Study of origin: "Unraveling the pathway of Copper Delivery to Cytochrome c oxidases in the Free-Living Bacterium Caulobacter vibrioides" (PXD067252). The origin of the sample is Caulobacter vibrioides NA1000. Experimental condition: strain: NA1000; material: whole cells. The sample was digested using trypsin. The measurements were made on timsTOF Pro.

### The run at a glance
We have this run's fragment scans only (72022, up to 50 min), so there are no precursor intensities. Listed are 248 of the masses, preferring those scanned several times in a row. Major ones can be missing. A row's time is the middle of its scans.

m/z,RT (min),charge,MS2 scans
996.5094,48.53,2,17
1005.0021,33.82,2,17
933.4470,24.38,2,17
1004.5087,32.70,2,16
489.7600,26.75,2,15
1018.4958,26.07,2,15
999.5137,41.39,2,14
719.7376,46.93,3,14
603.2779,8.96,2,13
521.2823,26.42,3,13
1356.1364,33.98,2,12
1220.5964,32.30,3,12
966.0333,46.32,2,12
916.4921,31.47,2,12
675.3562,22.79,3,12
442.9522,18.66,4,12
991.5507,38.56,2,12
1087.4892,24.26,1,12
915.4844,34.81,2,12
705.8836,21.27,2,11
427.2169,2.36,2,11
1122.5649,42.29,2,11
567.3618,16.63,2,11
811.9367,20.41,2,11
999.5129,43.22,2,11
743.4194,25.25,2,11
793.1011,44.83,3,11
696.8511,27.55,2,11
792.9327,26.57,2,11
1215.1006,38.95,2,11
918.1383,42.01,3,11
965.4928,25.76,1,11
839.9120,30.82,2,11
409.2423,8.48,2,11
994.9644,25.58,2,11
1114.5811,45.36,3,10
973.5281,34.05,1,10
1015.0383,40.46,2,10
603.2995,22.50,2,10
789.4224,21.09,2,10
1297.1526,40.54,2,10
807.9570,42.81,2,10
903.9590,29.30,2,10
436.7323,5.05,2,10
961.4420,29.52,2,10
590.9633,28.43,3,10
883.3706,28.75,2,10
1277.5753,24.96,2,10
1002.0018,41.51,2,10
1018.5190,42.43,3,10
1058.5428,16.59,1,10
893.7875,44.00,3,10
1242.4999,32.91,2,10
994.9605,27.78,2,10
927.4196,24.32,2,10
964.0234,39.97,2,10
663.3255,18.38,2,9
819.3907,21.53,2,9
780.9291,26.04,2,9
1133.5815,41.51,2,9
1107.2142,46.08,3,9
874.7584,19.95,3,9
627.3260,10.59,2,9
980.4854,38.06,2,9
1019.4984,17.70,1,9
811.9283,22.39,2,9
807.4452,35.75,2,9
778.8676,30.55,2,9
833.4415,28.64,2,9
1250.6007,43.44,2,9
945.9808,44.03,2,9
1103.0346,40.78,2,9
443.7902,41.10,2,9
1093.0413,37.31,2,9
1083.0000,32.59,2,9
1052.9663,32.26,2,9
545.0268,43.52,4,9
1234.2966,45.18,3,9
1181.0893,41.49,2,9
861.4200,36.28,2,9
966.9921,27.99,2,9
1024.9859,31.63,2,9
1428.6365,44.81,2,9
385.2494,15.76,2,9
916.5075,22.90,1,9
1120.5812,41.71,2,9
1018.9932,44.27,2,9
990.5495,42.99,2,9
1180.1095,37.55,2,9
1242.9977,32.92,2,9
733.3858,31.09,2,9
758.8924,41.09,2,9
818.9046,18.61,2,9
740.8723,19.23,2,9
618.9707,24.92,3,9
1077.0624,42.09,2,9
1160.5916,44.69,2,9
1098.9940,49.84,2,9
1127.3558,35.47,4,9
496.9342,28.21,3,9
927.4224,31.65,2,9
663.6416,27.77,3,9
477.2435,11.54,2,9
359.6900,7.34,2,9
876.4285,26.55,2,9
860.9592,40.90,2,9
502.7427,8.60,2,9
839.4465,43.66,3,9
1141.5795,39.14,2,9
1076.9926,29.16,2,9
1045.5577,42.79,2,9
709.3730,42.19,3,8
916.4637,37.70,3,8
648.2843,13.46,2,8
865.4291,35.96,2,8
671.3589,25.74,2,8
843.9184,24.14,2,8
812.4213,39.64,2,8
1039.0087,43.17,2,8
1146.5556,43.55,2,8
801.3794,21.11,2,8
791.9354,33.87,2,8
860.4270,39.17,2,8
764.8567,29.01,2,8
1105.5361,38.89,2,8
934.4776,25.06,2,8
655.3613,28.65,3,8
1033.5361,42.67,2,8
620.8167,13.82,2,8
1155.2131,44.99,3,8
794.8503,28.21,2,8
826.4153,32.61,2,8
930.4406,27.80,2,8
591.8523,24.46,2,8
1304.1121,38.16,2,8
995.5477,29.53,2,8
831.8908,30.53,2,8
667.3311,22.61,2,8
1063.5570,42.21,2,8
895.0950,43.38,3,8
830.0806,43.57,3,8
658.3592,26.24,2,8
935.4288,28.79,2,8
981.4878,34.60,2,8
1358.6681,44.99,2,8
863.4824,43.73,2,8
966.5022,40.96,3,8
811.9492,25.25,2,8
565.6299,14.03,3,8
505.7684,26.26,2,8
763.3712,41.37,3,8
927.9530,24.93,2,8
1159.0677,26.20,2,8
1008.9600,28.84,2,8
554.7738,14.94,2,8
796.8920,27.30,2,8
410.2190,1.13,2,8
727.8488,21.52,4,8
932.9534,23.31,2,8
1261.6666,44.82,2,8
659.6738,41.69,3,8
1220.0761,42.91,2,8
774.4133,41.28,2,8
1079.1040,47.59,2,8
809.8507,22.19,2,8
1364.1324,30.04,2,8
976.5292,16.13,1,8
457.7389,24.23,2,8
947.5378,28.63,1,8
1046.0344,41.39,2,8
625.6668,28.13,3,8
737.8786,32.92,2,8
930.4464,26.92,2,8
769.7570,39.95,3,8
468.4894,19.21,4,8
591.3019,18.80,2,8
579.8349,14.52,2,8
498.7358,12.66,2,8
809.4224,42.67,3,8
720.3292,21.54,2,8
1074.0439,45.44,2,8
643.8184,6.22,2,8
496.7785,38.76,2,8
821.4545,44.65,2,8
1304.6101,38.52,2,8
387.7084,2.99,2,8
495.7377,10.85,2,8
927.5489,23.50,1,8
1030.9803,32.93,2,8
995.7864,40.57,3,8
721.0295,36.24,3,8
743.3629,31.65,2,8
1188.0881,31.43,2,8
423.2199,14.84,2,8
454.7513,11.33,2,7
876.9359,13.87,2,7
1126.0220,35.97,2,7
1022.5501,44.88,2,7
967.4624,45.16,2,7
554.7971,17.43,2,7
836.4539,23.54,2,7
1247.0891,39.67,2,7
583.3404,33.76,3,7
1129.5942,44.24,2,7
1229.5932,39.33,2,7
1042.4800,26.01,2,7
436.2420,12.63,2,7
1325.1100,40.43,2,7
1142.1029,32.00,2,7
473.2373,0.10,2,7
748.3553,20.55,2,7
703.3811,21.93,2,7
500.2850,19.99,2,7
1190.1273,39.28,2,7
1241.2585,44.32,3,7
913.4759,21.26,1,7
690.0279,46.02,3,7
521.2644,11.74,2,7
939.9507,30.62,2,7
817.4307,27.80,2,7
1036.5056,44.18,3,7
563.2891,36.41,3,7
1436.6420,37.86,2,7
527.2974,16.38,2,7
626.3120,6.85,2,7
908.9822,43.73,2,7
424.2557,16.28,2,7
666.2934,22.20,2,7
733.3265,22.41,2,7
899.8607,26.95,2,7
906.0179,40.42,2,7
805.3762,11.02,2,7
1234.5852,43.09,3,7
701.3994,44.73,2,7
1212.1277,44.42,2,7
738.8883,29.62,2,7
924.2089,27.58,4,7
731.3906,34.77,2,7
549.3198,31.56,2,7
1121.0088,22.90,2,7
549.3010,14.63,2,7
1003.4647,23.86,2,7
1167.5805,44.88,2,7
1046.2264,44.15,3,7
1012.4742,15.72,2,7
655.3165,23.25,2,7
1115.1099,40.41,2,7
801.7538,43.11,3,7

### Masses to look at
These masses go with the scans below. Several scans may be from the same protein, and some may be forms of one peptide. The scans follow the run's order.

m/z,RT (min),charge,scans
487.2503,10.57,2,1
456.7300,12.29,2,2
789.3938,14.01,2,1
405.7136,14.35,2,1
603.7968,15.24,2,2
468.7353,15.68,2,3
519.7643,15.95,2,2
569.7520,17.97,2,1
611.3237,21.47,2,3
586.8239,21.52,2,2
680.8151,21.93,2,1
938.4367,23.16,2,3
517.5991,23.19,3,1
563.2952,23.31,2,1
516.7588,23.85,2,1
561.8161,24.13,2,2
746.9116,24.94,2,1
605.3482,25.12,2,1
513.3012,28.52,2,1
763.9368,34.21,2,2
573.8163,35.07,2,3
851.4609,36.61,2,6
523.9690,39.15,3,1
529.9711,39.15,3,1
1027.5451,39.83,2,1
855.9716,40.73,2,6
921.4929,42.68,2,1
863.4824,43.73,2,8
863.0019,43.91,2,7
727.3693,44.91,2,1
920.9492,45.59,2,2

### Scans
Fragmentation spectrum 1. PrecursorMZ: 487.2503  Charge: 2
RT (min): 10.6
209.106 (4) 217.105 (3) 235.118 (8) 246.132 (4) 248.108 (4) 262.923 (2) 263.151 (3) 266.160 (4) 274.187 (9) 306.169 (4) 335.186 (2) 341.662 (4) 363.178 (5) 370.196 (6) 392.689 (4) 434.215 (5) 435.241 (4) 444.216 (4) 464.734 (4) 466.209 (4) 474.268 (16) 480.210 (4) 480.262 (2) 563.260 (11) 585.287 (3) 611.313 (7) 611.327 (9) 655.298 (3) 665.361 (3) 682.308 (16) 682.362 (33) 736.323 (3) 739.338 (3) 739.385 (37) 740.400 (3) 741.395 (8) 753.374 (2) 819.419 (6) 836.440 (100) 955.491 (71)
Ion assignments: 274.187 = y2, 474.268 = y4, 611.327 = y5, 306.169 = y5 2+, 682.362 = y6, 739.385 = y7, 370.196 = y7 2+, 836.440 = y8, 235.118 = b2, 363.178 = b4, 819.419 = y8-NH3, 682.308 = b7-H2O, 434.215 = int(PGAHA), 563.260 = int(PGAHAE)
Hits:
1) HPGAHAEVR, 0.99
From: FeS assembly protein SufD (sufD, A0A0H3C7S9)

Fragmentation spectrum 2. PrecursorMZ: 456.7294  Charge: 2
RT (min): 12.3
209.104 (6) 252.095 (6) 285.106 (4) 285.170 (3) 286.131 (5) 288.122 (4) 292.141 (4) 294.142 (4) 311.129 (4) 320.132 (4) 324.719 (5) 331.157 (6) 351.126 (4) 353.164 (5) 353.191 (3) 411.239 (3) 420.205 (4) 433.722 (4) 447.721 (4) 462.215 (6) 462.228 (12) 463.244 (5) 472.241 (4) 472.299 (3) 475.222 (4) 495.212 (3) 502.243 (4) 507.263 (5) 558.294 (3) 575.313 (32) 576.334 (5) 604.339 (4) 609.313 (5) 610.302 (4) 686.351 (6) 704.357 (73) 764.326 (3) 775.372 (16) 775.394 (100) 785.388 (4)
Ion assignments: 462.228 = y4, 575.313 = y5, 704.357 = y6, 775.394 = y7, 209.104 = b2, 558.294 = y5-NH3, 686.351 = y6-H2O, 320.132 = b3-H2O, 447.721 = parent-H2O 2+
Hits:
1) HAEISAER, 0.99
From: Rhodanese-related sulfurtransferase (CCNA_03477, A0A0H3CBP3)

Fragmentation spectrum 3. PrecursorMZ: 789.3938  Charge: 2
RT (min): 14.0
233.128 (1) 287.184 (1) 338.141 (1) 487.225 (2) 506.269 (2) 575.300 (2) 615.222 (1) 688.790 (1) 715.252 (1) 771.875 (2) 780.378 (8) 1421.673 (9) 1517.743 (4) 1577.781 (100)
Ion assignments: 506.269 = y4, 1421.673 = y13, 487.225 = b4, 780.378 = parent-H2O 2+, 1577.781 = parent
Hits:
1) RSQDAAESARPYAR, 0.60
From: ATP synthase gamma chain (atpG, B8H5I1), if the peptide is right

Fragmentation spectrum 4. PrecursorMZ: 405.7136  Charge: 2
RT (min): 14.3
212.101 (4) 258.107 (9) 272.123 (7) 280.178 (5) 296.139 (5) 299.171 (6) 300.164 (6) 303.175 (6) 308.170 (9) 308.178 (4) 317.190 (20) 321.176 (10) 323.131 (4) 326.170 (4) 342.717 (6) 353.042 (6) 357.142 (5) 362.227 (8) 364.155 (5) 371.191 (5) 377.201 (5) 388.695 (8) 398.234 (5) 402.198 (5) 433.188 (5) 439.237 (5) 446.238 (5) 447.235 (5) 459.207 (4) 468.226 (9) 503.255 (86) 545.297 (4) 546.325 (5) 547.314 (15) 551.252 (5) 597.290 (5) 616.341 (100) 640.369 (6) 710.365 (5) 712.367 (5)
Ion assignments: 317.190 = y3, 446.238 = y4, 503.255 = y5, 616.341 = y6, 377.201 = y7 2+, 308.170 = b3, 300.164 = y3-NH3, 280.178 = a3, 258.107 = int(GEA), 272.123 = int(EAA), 371.191 = int(LGEA)
Hits:
1) GHLGEAAR, 0.99
From: NAD(P)H-quinone reductase (CCNA_00279, A0A0H3C375)

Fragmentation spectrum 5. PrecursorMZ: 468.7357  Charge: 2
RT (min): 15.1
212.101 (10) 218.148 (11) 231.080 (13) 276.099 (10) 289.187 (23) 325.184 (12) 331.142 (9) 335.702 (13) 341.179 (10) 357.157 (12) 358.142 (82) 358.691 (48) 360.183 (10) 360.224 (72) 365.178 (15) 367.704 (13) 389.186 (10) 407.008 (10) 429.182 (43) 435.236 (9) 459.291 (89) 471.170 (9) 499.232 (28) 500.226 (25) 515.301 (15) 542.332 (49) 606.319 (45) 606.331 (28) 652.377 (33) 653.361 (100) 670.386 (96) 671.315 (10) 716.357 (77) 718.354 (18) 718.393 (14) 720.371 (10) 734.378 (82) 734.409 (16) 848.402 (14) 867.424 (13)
Ion assignments: 218.148 = y2, 289.187 = y3, 360.224 = y4, 459.291 = y5, 606.331 = y6, 734.378 = y7, 331.142 = b3, 670.386 = y7-CH4SO, 848.402 = y8-NH3, 389.186 = int(M(ox)VAA)
Hits:
1) AMQM(ox)VAAAK, 0.99
From: ATP synthase gamma chain (atpG, B8H5I1)

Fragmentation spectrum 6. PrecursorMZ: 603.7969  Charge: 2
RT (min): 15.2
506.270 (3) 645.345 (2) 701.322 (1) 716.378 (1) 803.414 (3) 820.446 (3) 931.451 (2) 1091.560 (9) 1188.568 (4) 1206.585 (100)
Ion assignments: 506.270 = y4, 820.446 = y7, 1091.560 = y10, 701.322 = b7, 645.345 = y5-NH3, 716.378 = y6-NH3, 803.414 = y7-NH3, 1206.585 = parent
Hits:
1) DAAESARPYAR, 0.90
From: ATP synthase gamma chain (atpG, B8H5I1)

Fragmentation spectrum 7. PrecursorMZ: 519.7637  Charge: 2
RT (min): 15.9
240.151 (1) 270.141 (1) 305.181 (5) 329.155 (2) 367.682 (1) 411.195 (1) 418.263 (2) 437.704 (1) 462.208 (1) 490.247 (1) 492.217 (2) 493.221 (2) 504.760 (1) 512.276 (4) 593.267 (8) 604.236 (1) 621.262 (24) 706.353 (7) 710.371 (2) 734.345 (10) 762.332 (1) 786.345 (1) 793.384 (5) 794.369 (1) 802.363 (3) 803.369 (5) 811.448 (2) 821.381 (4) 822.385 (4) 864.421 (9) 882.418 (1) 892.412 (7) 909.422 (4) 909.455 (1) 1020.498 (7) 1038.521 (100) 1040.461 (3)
Ion assignments: 305.181 = y3, 418.263 = y4, 710.371 = y6, 882.418 = y8, 329.155 = b3, 492.217 = b4, 621.262 = b5, 734.345 = b6, 367.682 = b6 2+, 821.381 = b7, 411.195 = b7 2+, 892.412 = b8, 864.421 = y8-H2O, 604.236 = b5-NH3, 803.369 = b7-H2O, 437.704 = b8-H2O 2+, 593.267 = a5, 706.353 = a6, 793.384 = a7, 1038.521 = parent
Hits:
1) RGDYEISAK, 0.99
From: Organic solvent resistance transport system Ttg2C protein (CCNA_03808, A0A0H3CE51)

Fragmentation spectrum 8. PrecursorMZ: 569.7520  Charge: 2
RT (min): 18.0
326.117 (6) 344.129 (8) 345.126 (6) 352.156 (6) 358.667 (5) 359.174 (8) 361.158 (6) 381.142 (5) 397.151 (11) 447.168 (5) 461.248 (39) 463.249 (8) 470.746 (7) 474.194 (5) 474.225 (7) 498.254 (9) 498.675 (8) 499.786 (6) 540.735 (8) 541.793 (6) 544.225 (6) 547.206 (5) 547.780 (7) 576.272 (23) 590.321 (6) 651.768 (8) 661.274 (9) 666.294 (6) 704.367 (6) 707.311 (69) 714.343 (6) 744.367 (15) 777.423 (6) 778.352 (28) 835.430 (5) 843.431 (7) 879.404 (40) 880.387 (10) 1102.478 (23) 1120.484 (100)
Ion assignments: 461.248 = y4, 576.272 = y5, 707.311 = y6, 778.352 = y7, 879.404 = y8, 361.158 = b3, 344.129 = b3-NH3
Hits:
1) QMTAMDNATR, 0.99
From: ATP synthase gamma chain (atpG, B8H5I1)

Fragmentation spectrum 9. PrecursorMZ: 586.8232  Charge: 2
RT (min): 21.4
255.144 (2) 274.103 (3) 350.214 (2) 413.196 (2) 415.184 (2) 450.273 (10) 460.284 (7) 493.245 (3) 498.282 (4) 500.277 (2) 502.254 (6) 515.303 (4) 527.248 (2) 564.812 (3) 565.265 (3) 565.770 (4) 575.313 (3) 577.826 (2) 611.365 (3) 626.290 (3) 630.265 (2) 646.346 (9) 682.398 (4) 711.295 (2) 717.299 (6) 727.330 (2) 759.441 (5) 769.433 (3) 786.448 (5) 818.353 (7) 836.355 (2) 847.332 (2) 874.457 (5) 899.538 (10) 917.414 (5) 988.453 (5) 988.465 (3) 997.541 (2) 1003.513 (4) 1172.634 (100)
Ion assignments: 515.303 = y4, 350.214 = y6 2+, 786.448 = y7, 899.538 = y8, 450.273 = y8 2+, 274.103 = b3, 498.282 = y4-NH3, 611.365 = y5-NH3, 682.398 = y6-NH3, 769.433 = y7-NH3, 997.541 = y9-NH3, 527.248 = b6-H2O, 577.826 = parent-H2O 2+, 1172.634 = parent
Hits:
1) TGDLSALPSRR, 0.90
From: FeS assembly protein SufD (sufD, A0A0H3C7S9)
Another precursor seems to contribute: GIEDLADGQKK [z=2] - 460.284 = y4, 575.313 = y5, 646.346 = y6, 874.457 = y8

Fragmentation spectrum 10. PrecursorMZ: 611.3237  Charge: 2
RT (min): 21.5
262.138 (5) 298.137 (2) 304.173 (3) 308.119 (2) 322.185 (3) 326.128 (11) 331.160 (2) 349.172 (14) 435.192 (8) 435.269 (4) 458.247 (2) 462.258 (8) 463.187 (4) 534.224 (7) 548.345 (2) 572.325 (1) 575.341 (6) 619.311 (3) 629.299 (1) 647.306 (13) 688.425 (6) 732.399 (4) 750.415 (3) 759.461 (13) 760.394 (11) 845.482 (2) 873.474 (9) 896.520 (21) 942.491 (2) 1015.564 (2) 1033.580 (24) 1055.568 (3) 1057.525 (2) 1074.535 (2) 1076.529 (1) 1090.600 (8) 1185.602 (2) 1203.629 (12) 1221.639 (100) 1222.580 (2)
Ion assignments: 262.138 = y2, 349.172 = y3, 462.258 = y4, 575.341 = y5, 688.425 = y6, 759.461 = y7, 896.520 = y8, 1033.580 = y9, 1090.600 = y10, 326.128 = b3, 463.187 = b4, 534.224 = b5, 647.306 = b6, 760.394 = b7, 873.474 = b8, 331.160 = y3-H2O, 1015.564 = y9-H2O, 308.119 = b3-H2O, 629.299 = b6-H2O, 942.491 = b9-H2O, 1057.525 = b10-H2O, 298.137 = a3, 435.192 = a4, 619.311 = a6, 732.399 = a7, 845.482 = a8, 1221.639 = parent, 322.185 = int(HAL), 435.269 = int(HALI)
Hits:
1) MGHHALILSDK, 0.99
From: FeS assembly protein SufD (sufD, A0A0H3C7S9)

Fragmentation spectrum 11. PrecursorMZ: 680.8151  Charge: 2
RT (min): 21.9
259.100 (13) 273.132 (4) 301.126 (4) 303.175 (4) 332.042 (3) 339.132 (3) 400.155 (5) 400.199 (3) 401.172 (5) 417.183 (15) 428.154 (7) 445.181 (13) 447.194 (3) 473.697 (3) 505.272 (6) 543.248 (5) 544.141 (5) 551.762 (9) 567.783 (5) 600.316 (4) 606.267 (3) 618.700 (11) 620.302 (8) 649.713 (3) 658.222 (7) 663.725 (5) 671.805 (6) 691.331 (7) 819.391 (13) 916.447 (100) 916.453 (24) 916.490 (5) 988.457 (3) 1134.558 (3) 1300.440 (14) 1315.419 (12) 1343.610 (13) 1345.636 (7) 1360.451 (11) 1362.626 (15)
Ion assignments: 303.175 = y3, 505.272 = y5, 620.302 = y6, 691.331 = y7, 819.391 = y8, 916.447 = y9, 551.762 = y10 2+, 259.100 = b3, 445.181 = b4, 543.248 = y10-NH3 2+, 428.154 = b4-NH3, 417.183 = a4, 671.805 = parent-H2O 2+, 273.132 = int(NW-CO), 301.126 = int(NW)
Hits:
1) SGNWPQADTTGAR, 0.99
From: Pentapeptide repeat protein (CCNA_00624, A0A0H3C568)

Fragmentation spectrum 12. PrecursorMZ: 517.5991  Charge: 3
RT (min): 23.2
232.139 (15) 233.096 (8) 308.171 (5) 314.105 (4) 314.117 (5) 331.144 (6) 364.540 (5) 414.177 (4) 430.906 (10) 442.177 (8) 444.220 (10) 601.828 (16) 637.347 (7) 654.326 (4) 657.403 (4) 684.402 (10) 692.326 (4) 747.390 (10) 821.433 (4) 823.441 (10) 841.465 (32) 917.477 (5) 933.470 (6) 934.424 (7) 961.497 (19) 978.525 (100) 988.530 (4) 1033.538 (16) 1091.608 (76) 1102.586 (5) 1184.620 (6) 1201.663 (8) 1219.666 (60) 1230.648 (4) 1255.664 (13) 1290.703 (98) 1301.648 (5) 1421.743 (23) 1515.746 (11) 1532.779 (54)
Ion assignments: 232.139 = y2, 444.220 = y4, 841.465 = y8, 978.525 = y9, 1091.608 = y10, 1219.666 = y11, 1290.703 = y12, 430.906 = y12 3+, 1421.743 = y13, 654.326 = y6-NH3, 961.497 = y9-NH3, 1201.663 = y11-H2O, 601.828 = y11-NH3 2+, 637.347 = y12-NH3 2+, 314.117 = b3-H2O, 442.177 = b4-H2O, 933.470 = b9-H2O, 1301.648 = b12-H2O, 233.096 = a2, 308.171 = int(IHG), 331.144 = int(MAQ)
Hits:
1) EMAQIHGLARPDGR, 0.99
From: 2,5-diketo-D-gluconic acid reductase (CCNA_03541, A0A0H3CDD0)

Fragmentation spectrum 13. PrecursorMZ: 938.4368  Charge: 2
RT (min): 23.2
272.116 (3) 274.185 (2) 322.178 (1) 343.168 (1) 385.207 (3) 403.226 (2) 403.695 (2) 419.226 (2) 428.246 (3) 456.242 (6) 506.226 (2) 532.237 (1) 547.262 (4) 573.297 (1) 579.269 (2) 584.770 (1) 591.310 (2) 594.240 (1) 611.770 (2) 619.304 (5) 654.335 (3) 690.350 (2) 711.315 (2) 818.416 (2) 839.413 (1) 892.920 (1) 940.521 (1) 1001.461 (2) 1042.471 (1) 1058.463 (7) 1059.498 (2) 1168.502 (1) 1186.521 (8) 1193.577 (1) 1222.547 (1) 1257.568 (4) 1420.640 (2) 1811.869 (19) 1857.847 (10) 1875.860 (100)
Ion assignments: 274.185 = y2, 403.226 = y3, 654.335 = y6, 1001.461 = y9, 1058.463 = y10, 1186.521 = y11, 1257.568 = y12, 1420.640 = y13, 385.207 = b4, 456.242 = b5, 619.304 = b6, 690.350 = b7, 818.416 = b8, 1222.547 = b12, 1168.502 = y11-H2O, 584.770 = y11-H2O 2+, 591.310 = a6, 1875.860 = parent
Hits:
1) ALAEAYAQGAM(ox)EGGHEVR, 0.99
From: NAD(P)H-quinone reductase (CCNA_00279, A0A0H3C375)

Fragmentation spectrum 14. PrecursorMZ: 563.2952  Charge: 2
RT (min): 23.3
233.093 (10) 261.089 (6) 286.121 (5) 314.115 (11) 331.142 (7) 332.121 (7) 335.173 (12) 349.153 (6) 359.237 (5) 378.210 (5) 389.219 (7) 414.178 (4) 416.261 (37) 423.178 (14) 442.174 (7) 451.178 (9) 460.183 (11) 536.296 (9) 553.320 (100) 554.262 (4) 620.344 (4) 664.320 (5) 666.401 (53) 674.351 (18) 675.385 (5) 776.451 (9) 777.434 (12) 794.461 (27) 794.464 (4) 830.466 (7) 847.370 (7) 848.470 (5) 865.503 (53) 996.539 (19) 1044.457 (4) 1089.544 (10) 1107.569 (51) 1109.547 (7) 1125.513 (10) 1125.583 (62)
Compared with scan 12, this peptide measures about 425.20 Da lighter. Moved by the same mass: that scan's y8 to 416.261 (y4 here), y9 to 553.320 (y5 here), y10 to 666.401 (y6 here), y11 to 794.464 (y7 here), y12 to 865.503 (y8 here).
Ion assignments: 359.237 = y3, 416.261 = y4, 553.320 = y5, 666.401 = y6, 794.464 = y7, 865.503 = y8, 996.539 = y9, 261.089 = b2, 332.121 = b3, 460.183 = b4, 536.296 = y5-NH3, 777.434 = y7-NH3, 389.219 = y7-NH3 2+, 848.470 = y8-NH3, 314.115 = b3-H2O, 442.174 = b4-H2O, 233.093 = a2, 1125.583 = parent, 331.142 = int(MAQ)
Hits:
1) EMAQIHGLAR, 0.99
From: 2,5-diketo-D-gluconic acid reductase (CCNA_03541, A0A0H3CDD0)

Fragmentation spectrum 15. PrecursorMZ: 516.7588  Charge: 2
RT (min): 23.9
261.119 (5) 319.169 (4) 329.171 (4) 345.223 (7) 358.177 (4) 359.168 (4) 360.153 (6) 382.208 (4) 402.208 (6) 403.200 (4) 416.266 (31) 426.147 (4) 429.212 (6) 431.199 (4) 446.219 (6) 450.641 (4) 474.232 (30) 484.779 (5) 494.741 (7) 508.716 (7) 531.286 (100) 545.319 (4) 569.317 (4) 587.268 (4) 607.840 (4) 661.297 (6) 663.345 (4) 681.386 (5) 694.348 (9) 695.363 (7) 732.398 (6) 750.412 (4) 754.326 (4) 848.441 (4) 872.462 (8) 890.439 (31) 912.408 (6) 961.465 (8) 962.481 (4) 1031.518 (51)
Ion assignments: nothing assigned
Hits: no peptide assigned

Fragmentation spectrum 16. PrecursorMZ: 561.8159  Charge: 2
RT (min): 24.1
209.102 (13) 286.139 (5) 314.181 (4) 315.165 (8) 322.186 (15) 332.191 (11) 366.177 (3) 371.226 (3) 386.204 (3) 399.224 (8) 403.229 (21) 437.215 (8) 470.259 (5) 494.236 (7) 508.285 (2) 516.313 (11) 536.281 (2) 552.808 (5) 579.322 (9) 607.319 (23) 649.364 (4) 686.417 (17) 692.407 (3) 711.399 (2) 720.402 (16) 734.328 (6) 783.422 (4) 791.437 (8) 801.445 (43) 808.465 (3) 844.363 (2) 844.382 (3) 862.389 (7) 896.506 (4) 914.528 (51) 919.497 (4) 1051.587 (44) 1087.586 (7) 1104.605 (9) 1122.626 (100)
Ion assignments: 332.191 = y3, 403.229 = y4, 516.313 = y5, 686.417 = y7, 801.445 = y8, 914.528 = y9, 1051.587 = y10, 209.102 = b2, 322.186 = b3, 437.215 = b4, 494.236 = b5, 607.319 = b6, 720.402 = b7, 791.437 = b8, 919.497 = b9, 314.181 = y3-H2O, 315.165 = y3-NH3, 386.204 = y4-NH3, 579.322 = a6, 692.407 = a7, 552.808 = parent-H2O 2+, 1122.626 = parent, 286.139 = int(IDG), 366.177 = int(HID), 399.224 = int(IDGL)
Hits:
1) AHIDGLIAQGK, 0.99
From: ATP synthase gamma chain (atpG, B8H5I1)

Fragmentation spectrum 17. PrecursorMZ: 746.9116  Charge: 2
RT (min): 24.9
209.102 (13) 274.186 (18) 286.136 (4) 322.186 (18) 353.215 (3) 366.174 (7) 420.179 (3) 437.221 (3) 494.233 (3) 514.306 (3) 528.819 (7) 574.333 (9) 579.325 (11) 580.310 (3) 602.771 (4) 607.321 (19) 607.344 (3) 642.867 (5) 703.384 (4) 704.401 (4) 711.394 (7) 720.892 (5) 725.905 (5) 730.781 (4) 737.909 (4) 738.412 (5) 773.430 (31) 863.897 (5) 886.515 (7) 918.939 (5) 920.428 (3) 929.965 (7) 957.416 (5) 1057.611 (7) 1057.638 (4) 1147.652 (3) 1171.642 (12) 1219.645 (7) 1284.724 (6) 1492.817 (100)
Compared with scan 16, this peptide measures about 370.19 Da heavier. The peaks in common include scan 16's b2, b3, b4, b5 and b6. Moved by the same mass: scan 16's y4 to 773.430 (y7 here), y5 to 886.515 (y8 here), y8 to 1171.642 (y11 here), y9 to 1284.724 (y12 here).
Ion assignments: 274.186 = y2, 574.333 = y5, 773.430 = y7, 886.515 = y8, 528.819 = y10 2+, 1171.642 = y11, 1284.724 = y12, 642.867 = y12 2+, 711.394 = y13 2+, 209.102 = b2, 322.186 = b3, 437.221 = b4, 494.233 = b5, 607.321 = b6, 1219.645 = b12, 579.325 = a6, 737.909 = parent-H2O 2+, 738.412 = parent-NH3 2+, 1492.817 = parent
Hits:
1) AHIDGLIAQGKDVR, 0.99
From: ATP synthase gamma chain (atpG, B8H5I1)

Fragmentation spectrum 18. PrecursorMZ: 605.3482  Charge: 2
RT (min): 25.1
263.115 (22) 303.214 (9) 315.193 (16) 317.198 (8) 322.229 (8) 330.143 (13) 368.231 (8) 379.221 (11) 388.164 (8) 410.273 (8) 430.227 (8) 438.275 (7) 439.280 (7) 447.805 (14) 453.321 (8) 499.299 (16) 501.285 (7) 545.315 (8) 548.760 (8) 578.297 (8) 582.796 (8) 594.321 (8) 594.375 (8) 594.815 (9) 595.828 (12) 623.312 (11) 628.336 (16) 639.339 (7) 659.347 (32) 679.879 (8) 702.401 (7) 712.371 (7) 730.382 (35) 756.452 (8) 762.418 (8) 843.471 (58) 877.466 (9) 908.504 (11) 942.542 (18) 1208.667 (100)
Ion assignments: 303.214 = y2, 659.347 = y6, 730.382 = y7, 843.471 = y8, 942.542 = y9, 712.371 = y7-H2O
Hits:
1) GPLVLAPSGDKR, 0.90
From: von Willebrand factor type A domain protein (CCNA_02918, A0A0H3CDF5)

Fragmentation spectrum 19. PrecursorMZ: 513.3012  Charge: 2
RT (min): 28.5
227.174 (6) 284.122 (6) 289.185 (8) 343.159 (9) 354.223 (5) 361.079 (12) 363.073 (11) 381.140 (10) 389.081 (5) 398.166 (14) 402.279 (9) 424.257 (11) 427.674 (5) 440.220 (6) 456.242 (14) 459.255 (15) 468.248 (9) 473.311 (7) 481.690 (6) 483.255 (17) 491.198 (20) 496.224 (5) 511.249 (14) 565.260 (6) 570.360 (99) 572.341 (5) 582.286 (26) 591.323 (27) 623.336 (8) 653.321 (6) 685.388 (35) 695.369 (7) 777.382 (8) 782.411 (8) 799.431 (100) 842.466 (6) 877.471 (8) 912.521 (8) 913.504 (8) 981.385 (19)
Ion assignments: 289.185 = y3, 402.279 = y4, 473.311 = y5, 570.360 = y6, 685.388 = y7, 799.431 = y8, 912.521 = y9, 227.174 = b2, 456.242 = b4, 782.411 = y8-NH3, 284.122 = int(DPA), 343.159 = int(LND), 398.166 = int(NDPA), 424.257 = int(PALAA)
Hits:
1) LLNDPALAAK, 0.99
From: Phosphoribosyl-ATP pyrophosphatase (hisE, B8GW16)

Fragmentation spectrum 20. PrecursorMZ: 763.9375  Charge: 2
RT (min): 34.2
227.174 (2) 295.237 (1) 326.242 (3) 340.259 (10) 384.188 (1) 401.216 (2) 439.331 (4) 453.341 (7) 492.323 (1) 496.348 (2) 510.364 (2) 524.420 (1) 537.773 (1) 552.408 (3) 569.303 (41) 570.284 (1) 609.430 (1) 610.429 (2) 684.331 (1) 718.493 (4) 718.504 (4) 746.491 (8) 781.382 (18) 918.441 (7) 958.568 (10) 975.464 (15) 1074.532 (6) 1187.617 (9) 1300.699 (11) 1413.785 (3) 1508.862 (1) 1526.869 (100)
Ion assignments: 401.216 = y3, 569.303 = y5, 684.331 = y6, 781.382 = y7, 918.441 = y8, 975.464 = y9, 1074.532 = y10, 537.773 = y10 2+, 1187.617 = y11, 1300.699 = y12, 1413.785 = y13, 227.174 = b2, 340.259 = b3, 453.341 = b4, 552.408 = b5, 609.430 = b6, 746.491 = b7, 958.568 = b9, 384.188 = y3-NH3, 524.420 = a5, 718.493 = a7, 1526.869 = parent, 326.242 = int(ILV), 439.331 = int(LILV)
Hits:
1) ILILVGHPDPAPER, 0.99
From: NAD(P)H-quinone reductase (CCNA_00279, A0A0H3C375)

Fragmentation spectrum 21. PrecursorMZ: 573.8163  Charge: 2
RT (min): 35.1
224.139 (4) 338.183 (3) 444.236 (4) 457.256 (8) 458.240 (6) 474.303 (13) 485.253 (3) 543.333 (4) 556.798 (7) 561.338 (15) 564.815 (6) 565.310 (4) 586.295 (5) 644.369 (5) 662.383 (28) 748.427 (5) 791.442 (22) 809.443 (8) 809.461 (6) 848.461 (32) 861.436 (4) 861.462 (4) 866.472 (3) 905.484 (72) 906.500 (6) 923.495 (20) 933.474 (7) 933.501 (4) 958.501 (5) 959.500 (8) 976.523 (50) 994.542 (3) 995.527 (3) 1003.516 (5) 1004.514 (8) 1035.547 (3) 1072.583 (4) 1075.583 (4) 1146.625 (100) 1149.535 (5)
Ion assignments: nothing assigned
Hits: no peptide assigned

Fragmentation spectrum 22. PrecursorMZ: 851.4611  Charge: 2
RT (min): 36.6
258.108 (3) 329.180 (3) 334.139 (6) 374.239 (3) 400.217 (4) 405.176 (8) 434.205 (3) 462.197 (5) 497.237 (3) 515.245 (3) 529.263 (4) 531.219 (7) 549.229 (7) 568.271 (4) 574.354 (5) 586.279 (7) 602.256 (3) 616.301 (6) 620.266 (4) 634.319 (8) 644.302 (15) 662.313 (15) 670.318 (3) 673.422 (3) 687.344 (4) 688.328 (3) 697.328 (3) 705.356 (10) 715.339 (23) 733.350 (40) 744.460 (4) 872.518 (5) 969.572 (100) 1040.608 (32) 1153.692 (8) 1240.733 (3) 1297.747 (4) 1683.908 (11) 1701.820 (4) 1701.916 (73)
Ion assignments: 374.239 = y4, 574.354 = y6, 673.422 = y7, 744.460 = y8, 872.518 = y10, 969.572 = y11, 1040.608 = y12, 1153.692 = y13, 1240.733 = y14, 1297.747 = y15, 334.139 = b3, 405.176 = b4, 462.197 = b5, 549.229 = b6, 662.313 = b7, 733.350 = b8, 531.219 = b6-H2O, 644.302 = b7-H2O, 715.339 = b8-H2O, 434.205 = a5, 634.319 = a7, 705.356 = a8, 1701.916 = parent, 258.108 = int(GEA), 329.180 = int(AGSL)
Hits:
1) FGEAGSLAPGAAVTVAGVK, 0.99
From: Organic solvent resistance transport system Ttg2C protein (CCNA_03808, A0A0H3CE51)

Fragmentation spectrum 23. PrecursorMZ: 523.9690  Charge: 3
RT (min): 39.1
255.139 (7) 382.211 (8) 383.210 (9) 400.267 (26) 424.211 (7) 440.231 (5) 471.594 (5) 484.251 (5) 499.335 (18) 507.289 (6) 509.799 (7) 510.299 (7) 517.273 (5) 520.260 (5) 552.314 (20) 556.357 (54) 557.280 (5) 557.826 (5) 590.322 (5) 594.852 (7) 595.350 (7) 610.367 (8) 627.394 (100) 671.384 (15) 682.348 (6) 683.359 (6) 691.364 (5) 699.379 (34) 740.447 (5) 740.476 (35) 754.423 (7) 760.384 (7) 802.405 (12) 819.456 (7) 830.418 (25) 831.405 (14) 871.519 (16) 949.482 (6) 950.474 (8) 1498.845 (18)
Ion assignments: 400.267 = y3, 499.335 = y4, 556.357 = y5, 627.394 = y6, 740.476 = y7, 871.519 = y8, 509.799 = y9 2+, 594.852 = y11 2+, 1498.845 = y14, 382.211 = b4, 552.314 = b6, 699.379 = b7, 830.418 = b8, 610.367 = y6-NH3, 557.826 = y10-NH3 2+, 682.348 = b7-NH3, 671.384 = a7, 510.299 = y9 2+ isotope, 595.350 = y11 2+ isotope
Hits:
1) AVT(-h2o)QGIFMLAGVKPR, 0.85
From: NAD(P)H-quinone reductase (CCNA_00279, A0A0H3C375)

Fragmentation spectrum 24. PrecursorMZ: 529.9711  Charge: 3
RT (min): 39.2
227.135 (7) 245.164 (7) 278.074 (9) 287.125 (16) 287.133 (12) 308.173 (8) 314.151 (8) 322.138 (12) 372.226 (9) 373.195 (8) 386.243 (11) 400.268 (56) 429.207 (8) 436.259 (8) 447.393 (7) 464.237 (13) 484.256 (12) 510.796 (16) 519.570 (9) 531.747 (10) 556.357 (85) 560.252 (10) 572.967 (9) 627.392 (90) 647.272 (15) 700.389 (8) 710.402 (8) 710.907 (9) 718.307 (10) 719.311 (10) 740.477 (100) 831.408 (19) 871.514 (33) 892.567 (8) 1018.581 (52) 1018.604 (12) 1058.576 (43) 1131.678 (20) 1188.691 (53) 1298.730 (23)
Against scan 23, this peptide measures about 18.01 Da heavier. Shared peaks include that scan's y3, y5, y6, y7 and y8.
Ion assignments: 400.268 = y3, 556.357 = y5, 627.392 = y6, 740.477 = y7, 871.514 = y8, 436.259 = y8 2+, 1018.581 = y9, 1131.678 = y10, 1188.691 = y11, 700.389 = y13-H2O 2+, 831.408 = b8-NH3, 1298.730 = b13-H2O, 287.133 = int(TQG)
Hits:
1) AVTQGIFMLAGVKPR, 0.99
From: NAD(P)H-quinone reductase (CCNA_00279, A0A0H3C375)

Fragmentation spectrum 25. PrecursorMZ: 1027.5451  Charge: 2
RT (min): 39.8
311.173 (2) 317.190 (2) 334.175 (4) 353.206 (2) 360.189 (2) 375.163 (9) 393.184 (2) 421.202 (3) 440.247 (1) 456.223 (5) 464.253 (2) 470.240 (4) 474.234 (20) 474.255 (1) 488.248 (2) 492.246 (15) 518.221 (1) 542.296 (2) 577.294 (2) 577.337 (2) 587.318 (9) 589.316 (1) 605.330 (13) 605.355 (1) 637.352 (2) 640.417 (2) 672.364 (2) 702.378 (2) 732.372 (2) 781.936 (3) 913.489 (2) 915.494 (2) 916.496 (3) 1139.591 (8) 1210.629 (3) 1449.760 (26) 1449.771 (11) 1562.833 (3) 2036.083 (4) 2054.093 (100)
Ion assignments: 317.190 = y3, 464.253 = y4, 672.364 = y6, 913.489 = y9, 1139.591 = y11, 1210.629 = y12, 1449.760 = y15, 1562.833 = y16, 781.936 = y16 2+, 334.175 = b3, 421.202 = b4, 492.246 = b5, 605.330 = b6, 702.378 = b7, 915.494 = b10, 474.234 = b5-H2O, 587.318 = b6-H2O, 577.337 = a6
Hits:
1) SFVSAIPAAAPEVAAAHFAAR, 0.99
From: Rhodanese-related sulfurtransferase (CCNA_03477, A0A0H3CBP3)

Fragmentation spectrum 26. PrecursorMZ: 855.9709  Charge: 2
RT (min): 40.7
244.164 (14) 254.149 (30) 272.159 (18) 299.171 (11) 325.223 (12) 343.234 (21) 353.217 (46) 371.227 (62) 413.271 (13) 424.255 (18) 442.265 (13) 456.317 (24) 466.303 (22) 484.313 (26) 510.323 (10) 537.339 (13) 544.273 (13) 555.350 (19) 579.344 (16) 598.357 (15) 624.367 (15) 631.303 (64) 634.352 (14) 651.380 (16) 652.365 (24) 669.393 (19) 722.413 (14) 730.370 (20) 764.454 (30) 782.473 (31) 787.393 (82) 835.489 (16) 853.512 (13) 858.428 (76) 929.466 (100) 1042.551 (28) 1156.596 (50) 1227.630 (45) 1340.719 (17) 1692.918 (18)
Ion assignments: 244.164 = y2, 544.273 = y6, 631.303 = y7, 730.370 = y8, 787.393 = y9, 858.428 = y10, 929.466 = y11, 1042.551 = y12, 1156.596 = y13, 1227.630 = y14, 1340.719 = y15, 272.159 = b3, 371.227 = b4, 484.313 = b5, 555.350 = b6, 669.393 = b7, 782.473 = b8, 853.512 = b9, 254.149 = b3-H2O, 353.217 = b4-H2O, 466.303 = b5-H2O, 537.339 = b6-H2O, 651.380 = b7-H2O, 652.365 = b7-NH3, 764.454 = b8-H2O, 835.489 = b9-H2O, 343.234 = a4, 456.317 = a5, 299.171 = int(IAN)
Hits:
1) LASVIANLAAGVSGDGAPK, 0.99
From: ATP synthase gamma chain (atpG, B8H5I1)

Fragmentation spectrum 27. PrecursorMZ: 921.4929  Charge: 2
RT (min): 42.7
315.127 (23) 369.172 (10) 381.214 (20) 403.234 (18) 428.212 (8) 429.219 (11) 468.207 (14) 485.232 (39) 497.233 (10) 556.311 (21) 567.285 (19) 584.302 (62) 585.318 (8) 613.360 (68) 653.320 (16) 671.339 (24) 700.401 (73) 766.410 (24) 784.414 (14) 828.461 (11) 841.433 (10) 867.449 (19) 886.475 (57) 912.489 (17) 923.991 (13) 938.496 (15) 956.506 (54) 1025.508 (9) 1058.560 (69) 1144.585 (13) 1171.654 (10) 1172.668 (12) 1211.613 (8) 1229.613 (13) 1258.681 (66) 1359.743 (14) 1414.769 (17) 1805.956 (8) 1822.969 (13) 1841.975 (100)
Ion assignments: 403.234 = y4, 613.360 = y6, 700.401 = y7, 886.475 = y8, 1058.560 = y10, 1171.654 = y11, 1258.681 = y12, 1414.769 = y14, 828.461 = y16 2+, 315.127 = b3, 428.212 = b4, 485.232 = b5, 584.302 = b6, 671.339 = b7, 784.414 = b8, 956.506 = b10, 1229.613 = b12, 468.207 = b5-NH3, 567.285 = b6-NH3, 653.320 = b7-H2O, 766.410 = b8-H2O, 867.449 = b9-H2O, 938.496 = b10-H2O, 1211.613 = b12-H2O, 556.311 = a6, 912.489 = parent-H2O 2+, 1841.975 = parent
Hits:
1) ADQLGVSITAWSPLAQGK, 0.99
From: 2,5-diketo-D-gluconic acid reductase (CCNA_03541, A0A0H3CDD0)

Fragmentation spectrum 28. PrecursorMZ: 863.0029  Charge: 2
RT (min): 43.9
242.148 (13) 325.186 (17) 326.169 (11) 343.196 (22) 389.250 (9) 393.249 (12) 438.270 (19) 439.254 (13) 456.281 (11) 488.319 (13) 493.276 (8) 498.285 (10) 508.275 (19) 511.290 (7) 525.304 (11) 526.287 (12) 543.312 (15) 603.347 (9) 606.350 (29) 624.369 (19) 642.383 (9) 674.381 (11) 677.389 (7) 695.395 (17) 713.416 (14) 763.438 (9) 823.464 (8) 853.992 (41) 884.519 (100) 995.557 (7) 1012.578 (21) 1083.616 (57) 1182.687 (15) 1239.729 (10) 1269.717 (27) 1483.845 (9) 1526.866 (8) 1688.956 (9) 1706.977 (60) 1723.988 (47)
Ion assignments: 389.250 = y3, 488.319 = y4, 603.347 = y5, 674.381 = y6, 884.519 = y8, 1012.578 = y9, 1083.616 = y10, 1182.687 = y11, 1269.717 = y12, 1483.845 = y14, 242.148 = b2, 343.196 = b3, 456.281 = b4, 543.312 = b5, 642.383 = b6, 713.416 = b7, 995.557 = y9-NH3, 498.285 = y9-NH3 2+, 325.186 = b3-H2O, 326.169 = b3-NH3, 438.270 = b4-H2O, 439.254 = b4-NH3, 525.304 = b5-H2O, 526.287 = b5-NH3, 624.369 = b6-H2O, 823.464 = b8-H2O, 853.992 = parent-H2O 2+
Hits:
1) QLTLSVAQPIADVITR, 0.99
From: ATP synthase gamma chain (atpG, B8H5I1)

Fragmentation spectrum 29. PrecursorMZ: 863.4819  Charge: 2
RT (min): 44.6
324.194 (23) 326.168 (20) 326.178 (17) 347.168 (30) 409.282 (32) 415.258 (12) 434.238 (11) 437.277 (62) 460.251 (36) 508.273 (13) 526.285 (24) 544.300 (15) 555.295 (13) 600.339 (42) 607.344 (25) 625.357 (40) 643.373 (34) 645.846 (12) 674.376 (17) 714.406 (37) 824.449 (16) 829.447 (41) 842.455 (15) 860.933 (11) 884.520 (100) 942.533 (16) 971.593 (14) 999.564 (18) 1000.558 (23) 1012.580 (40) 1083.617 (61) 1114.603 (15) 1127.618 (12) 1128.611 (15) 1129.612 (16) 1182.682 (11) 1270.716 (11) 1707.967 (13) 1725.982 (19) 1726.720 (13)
Compared with scan 28, the neutral mass is about 0.96 Da heavier. The peaks in common include scan 28's y6, y8, y9, y10 and y11.
Ion assignments: 674.376 = y6, 884.520 = y8, 1012.580 = y9, 1083.617 = y10, 1182.682 = y11, 544.300 = b5, 643.373 = b6, 714.406 = b7, 842.455 = b8, 326.168 = b3-H2O, 526.285 = b5-H2O, 625.357 = b6-H2O, 824.449 = b8-H2O, 1725.982 = parent, 415.258 = int(LTLS)
Hits:
1) Q(deam)LTLSVAQPIADVITR, 0.75
From: ATP synthase gamma chain (atpG, B8H5I1), if the peptide is right

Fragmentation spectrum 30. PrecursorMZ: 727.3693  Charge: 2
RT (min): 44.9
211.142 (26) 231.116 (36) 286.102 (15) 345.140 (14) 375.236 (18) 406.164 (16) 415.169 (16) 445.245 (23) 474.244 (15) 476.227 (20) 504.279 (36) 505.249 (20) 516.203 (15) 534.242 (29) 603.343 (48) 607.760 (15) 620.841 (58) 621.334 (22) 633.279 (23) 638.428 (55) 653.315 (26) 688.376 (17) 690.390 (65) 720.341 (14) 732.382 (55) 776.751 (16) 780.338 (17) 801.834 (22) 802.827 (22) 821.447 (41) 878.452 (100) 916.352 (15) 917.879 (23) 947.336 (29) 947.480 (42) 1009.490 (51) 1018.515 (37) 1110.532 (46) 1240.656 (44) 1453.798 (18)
Ion assignments: 690.390 = y6, 878.452 = y8, 1009.490 = y9, 505.249 = y9 2+, 1110.532 = y10, 231.116 = b2, 445.245 = b4
Hits:
1) MVLTMGMPSAIFR, 0.99
From: NAD(P)H-quinone reductase (CCNA_00279, A0A0H3C375)

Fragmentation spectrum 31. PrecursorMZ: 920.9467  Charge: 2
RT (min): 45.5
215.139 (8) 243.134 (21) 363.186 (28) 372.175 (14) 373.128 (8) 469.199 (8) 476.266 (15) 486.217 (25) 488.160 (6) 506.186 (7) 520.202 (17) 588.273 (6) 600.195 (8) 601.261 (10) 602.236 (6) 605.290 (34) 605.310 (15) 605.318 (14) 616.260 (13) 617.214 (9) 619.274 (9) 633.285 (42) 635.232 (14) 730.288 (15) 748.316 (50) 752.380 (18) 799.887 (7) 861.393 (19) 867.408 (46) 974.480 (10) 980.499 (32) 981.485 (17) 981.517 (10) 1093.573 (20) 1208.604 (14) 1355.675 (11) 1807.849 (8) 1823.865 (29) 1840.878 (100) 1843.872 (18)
Ion assignments: 363.186 = y3, 476.266 = y4, 605.318 = y5, 752.380 = y6, 867.408 = y7, 980.499 = y8, 1093.573 = y9, 1208.604 = y10, 1355.675 = y11, 799.887 = y13 2+, 243.134 = b2, 372.175 = b3, 486.217 = b4, 633.285 = b5, 748.316 = b6, 861.393 = b7, 974.480 = b8, 469.199 = b4-NH3, 616.260 = b5-NH3, 215.139 = a2, 605.290 = a5, 1840.878 = parent, 506.186 = int(ENFD), 520.202 = int(EENF)
Hits:
1) IEENFDILDFELSEK, 0.99
From: 2,5-diketo-D-gluconic acid reductase (CCNA_03541, A0A0H3CDD0)

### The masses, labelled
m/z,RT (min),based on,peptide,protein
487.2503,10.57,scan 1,HPGAHAEVR,sufD
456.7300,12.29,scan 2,HAEISAER,Rhodanese-related sulfurtransferase (A0A0H3CBP3)
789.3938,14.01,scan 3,RSQDAAESARPYAR (uncertain),"atpG, if the peptide is right"
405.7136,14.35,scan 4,GHLGEAAR,NAD(P)H-quinone reductase (A0A0H3C375)
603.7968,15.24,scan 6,DAAESARPYAR,atpG
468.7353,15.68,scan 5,AMQM(ox)VAAAK,atpG
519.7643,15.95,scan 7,RGDYEISAK,Organic solvent resistance transport system Ttg2C protein (A0A0H3CE51)
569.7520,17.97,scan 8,QMTAMDNATR,atpG
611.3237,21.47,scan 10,MGHHALILSDK,sufD
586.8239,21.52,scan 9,TGDLSALPSRR,sufD
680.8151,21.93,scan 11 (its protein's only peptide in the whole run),SGNWPQADTTGAR,Pentapeptide repeat protein (A0A0H3C568) (rests on one peptide)
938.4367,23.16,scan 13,ALAEAYAQGAM(ox)EGGHEVR,NAD(P)H-quinone reductase (A0A0H3C375)
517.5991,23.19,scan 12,EMAQIHGLARPDGR,"2,5-diketo-D-gluconic acid reductase (A0A0H3CDD0)"
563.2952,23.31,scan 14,EMAQIHGLAR,"2,5-diketo-D-gluconic acid reductase (A0A0H3CDD0)"
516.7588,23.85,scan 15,no label,-
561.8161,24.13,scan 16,AHIDGLIAQGK,atpG
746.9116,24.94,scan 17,AHIDGLIAQGKDVR,atpG
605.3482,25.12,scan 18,GPLVLAPSGDKR,von Willebrand factor type A domain protein (A0A0H3CDF5)
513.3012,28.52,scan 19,LLNDPALAAK,hisE
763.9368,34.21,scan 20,ILILVGHPDPAPER,NAD(P)H-quinone reductase (A0A0H3C375)
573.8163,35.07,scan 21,no label,-
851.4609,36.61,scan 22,FGEAGSLAPGAAVTVAGVK,Organic solvent resistance transport system Ttg2C protein (A0A0H3CE51)
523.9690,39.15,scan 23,AVT(-h2o)QGIFMLAGVKPR,NAD(P)H-quinone reductase (A0A0H3C375)
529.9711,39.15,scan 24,AVTQGIFMLAGVKPR,NAD(P)H-quinone reductase (A0A0H3C375)
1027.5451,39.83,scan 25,SFVSAIPAAAPEVAAAHFAAR,Rhodanese-related sulfurtransferase (A0A0H3CBP3)
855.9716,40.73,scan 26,LASVIANLAAGVSGDGAPK,atpG
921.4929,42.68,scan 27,ADQLGVSITAWSPLAQGK,"2,5-diketo-D-gluconic acid reductase (A0A0H3CDD0)"
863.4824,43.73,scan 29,Q(deam)LTLSVAQPIADVITR (uncertain),"atpG, if the peptide is right"
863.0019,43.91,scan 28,QLTLSVAQPIADVITR,atpG
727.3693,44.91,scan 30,MVLTMGMPSAIFR,NAD(P)H-quinone reductase (A0A0H3C375)
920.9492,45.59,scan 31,IEENFDILDFELSEK,"2,5-diketo-D-gluconic acid reductase (A0A0H3CDD0)"

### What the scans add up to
- Scans 1, 9 and 10: 3 peptides of FeS assembly protein SufD (sufD, A0A0H3C7S9). These scans cover residues 9-19, 181-189 and 250-260 of its 342 residues.
- Scans 2 and 25: 2 peptides of Rhodanese-related sulfurtransferase (CCNA_03477, A0A0H3CBP3). These scans cover residues 2-22 and 68-75 of its 137 residues.
- Scans 4, 13, 20, 23, 24 and 30: 5 peptides of NAD(P)H-quinone reductase (CCNA_00279, A0A0H3C375). These scans cover residues 8-21, 25-42, 129-141, 151-165 and 189-196 of its 196 residues.
- Scans 5, 6, 8, 16, 17, 26 and 28: 7 peptides of ATP synthase gamma chain (atpG, B8H5I1). These scans cover residues 23-31, 37-47, 49-67, 103-116, 147-162 and 247-256 of its 291 residues. Scans 3 and 29 may belong here too.
- Scans 7 and 22: 2 peptides of Organic solvent resistance transport system Ttg2C protein (CCNA_03808, A0A0H3CE51). These scans cover residues 37-64 of its 170 residues.
- Scans 12, 14, 27 and 31: 4 peptides of 2,5-diketo-D-gluconic acid reductase (CCNA_03541, A0A0H3CDD0). These scans cover residues 177-194 and 237-265 of its 279 residues.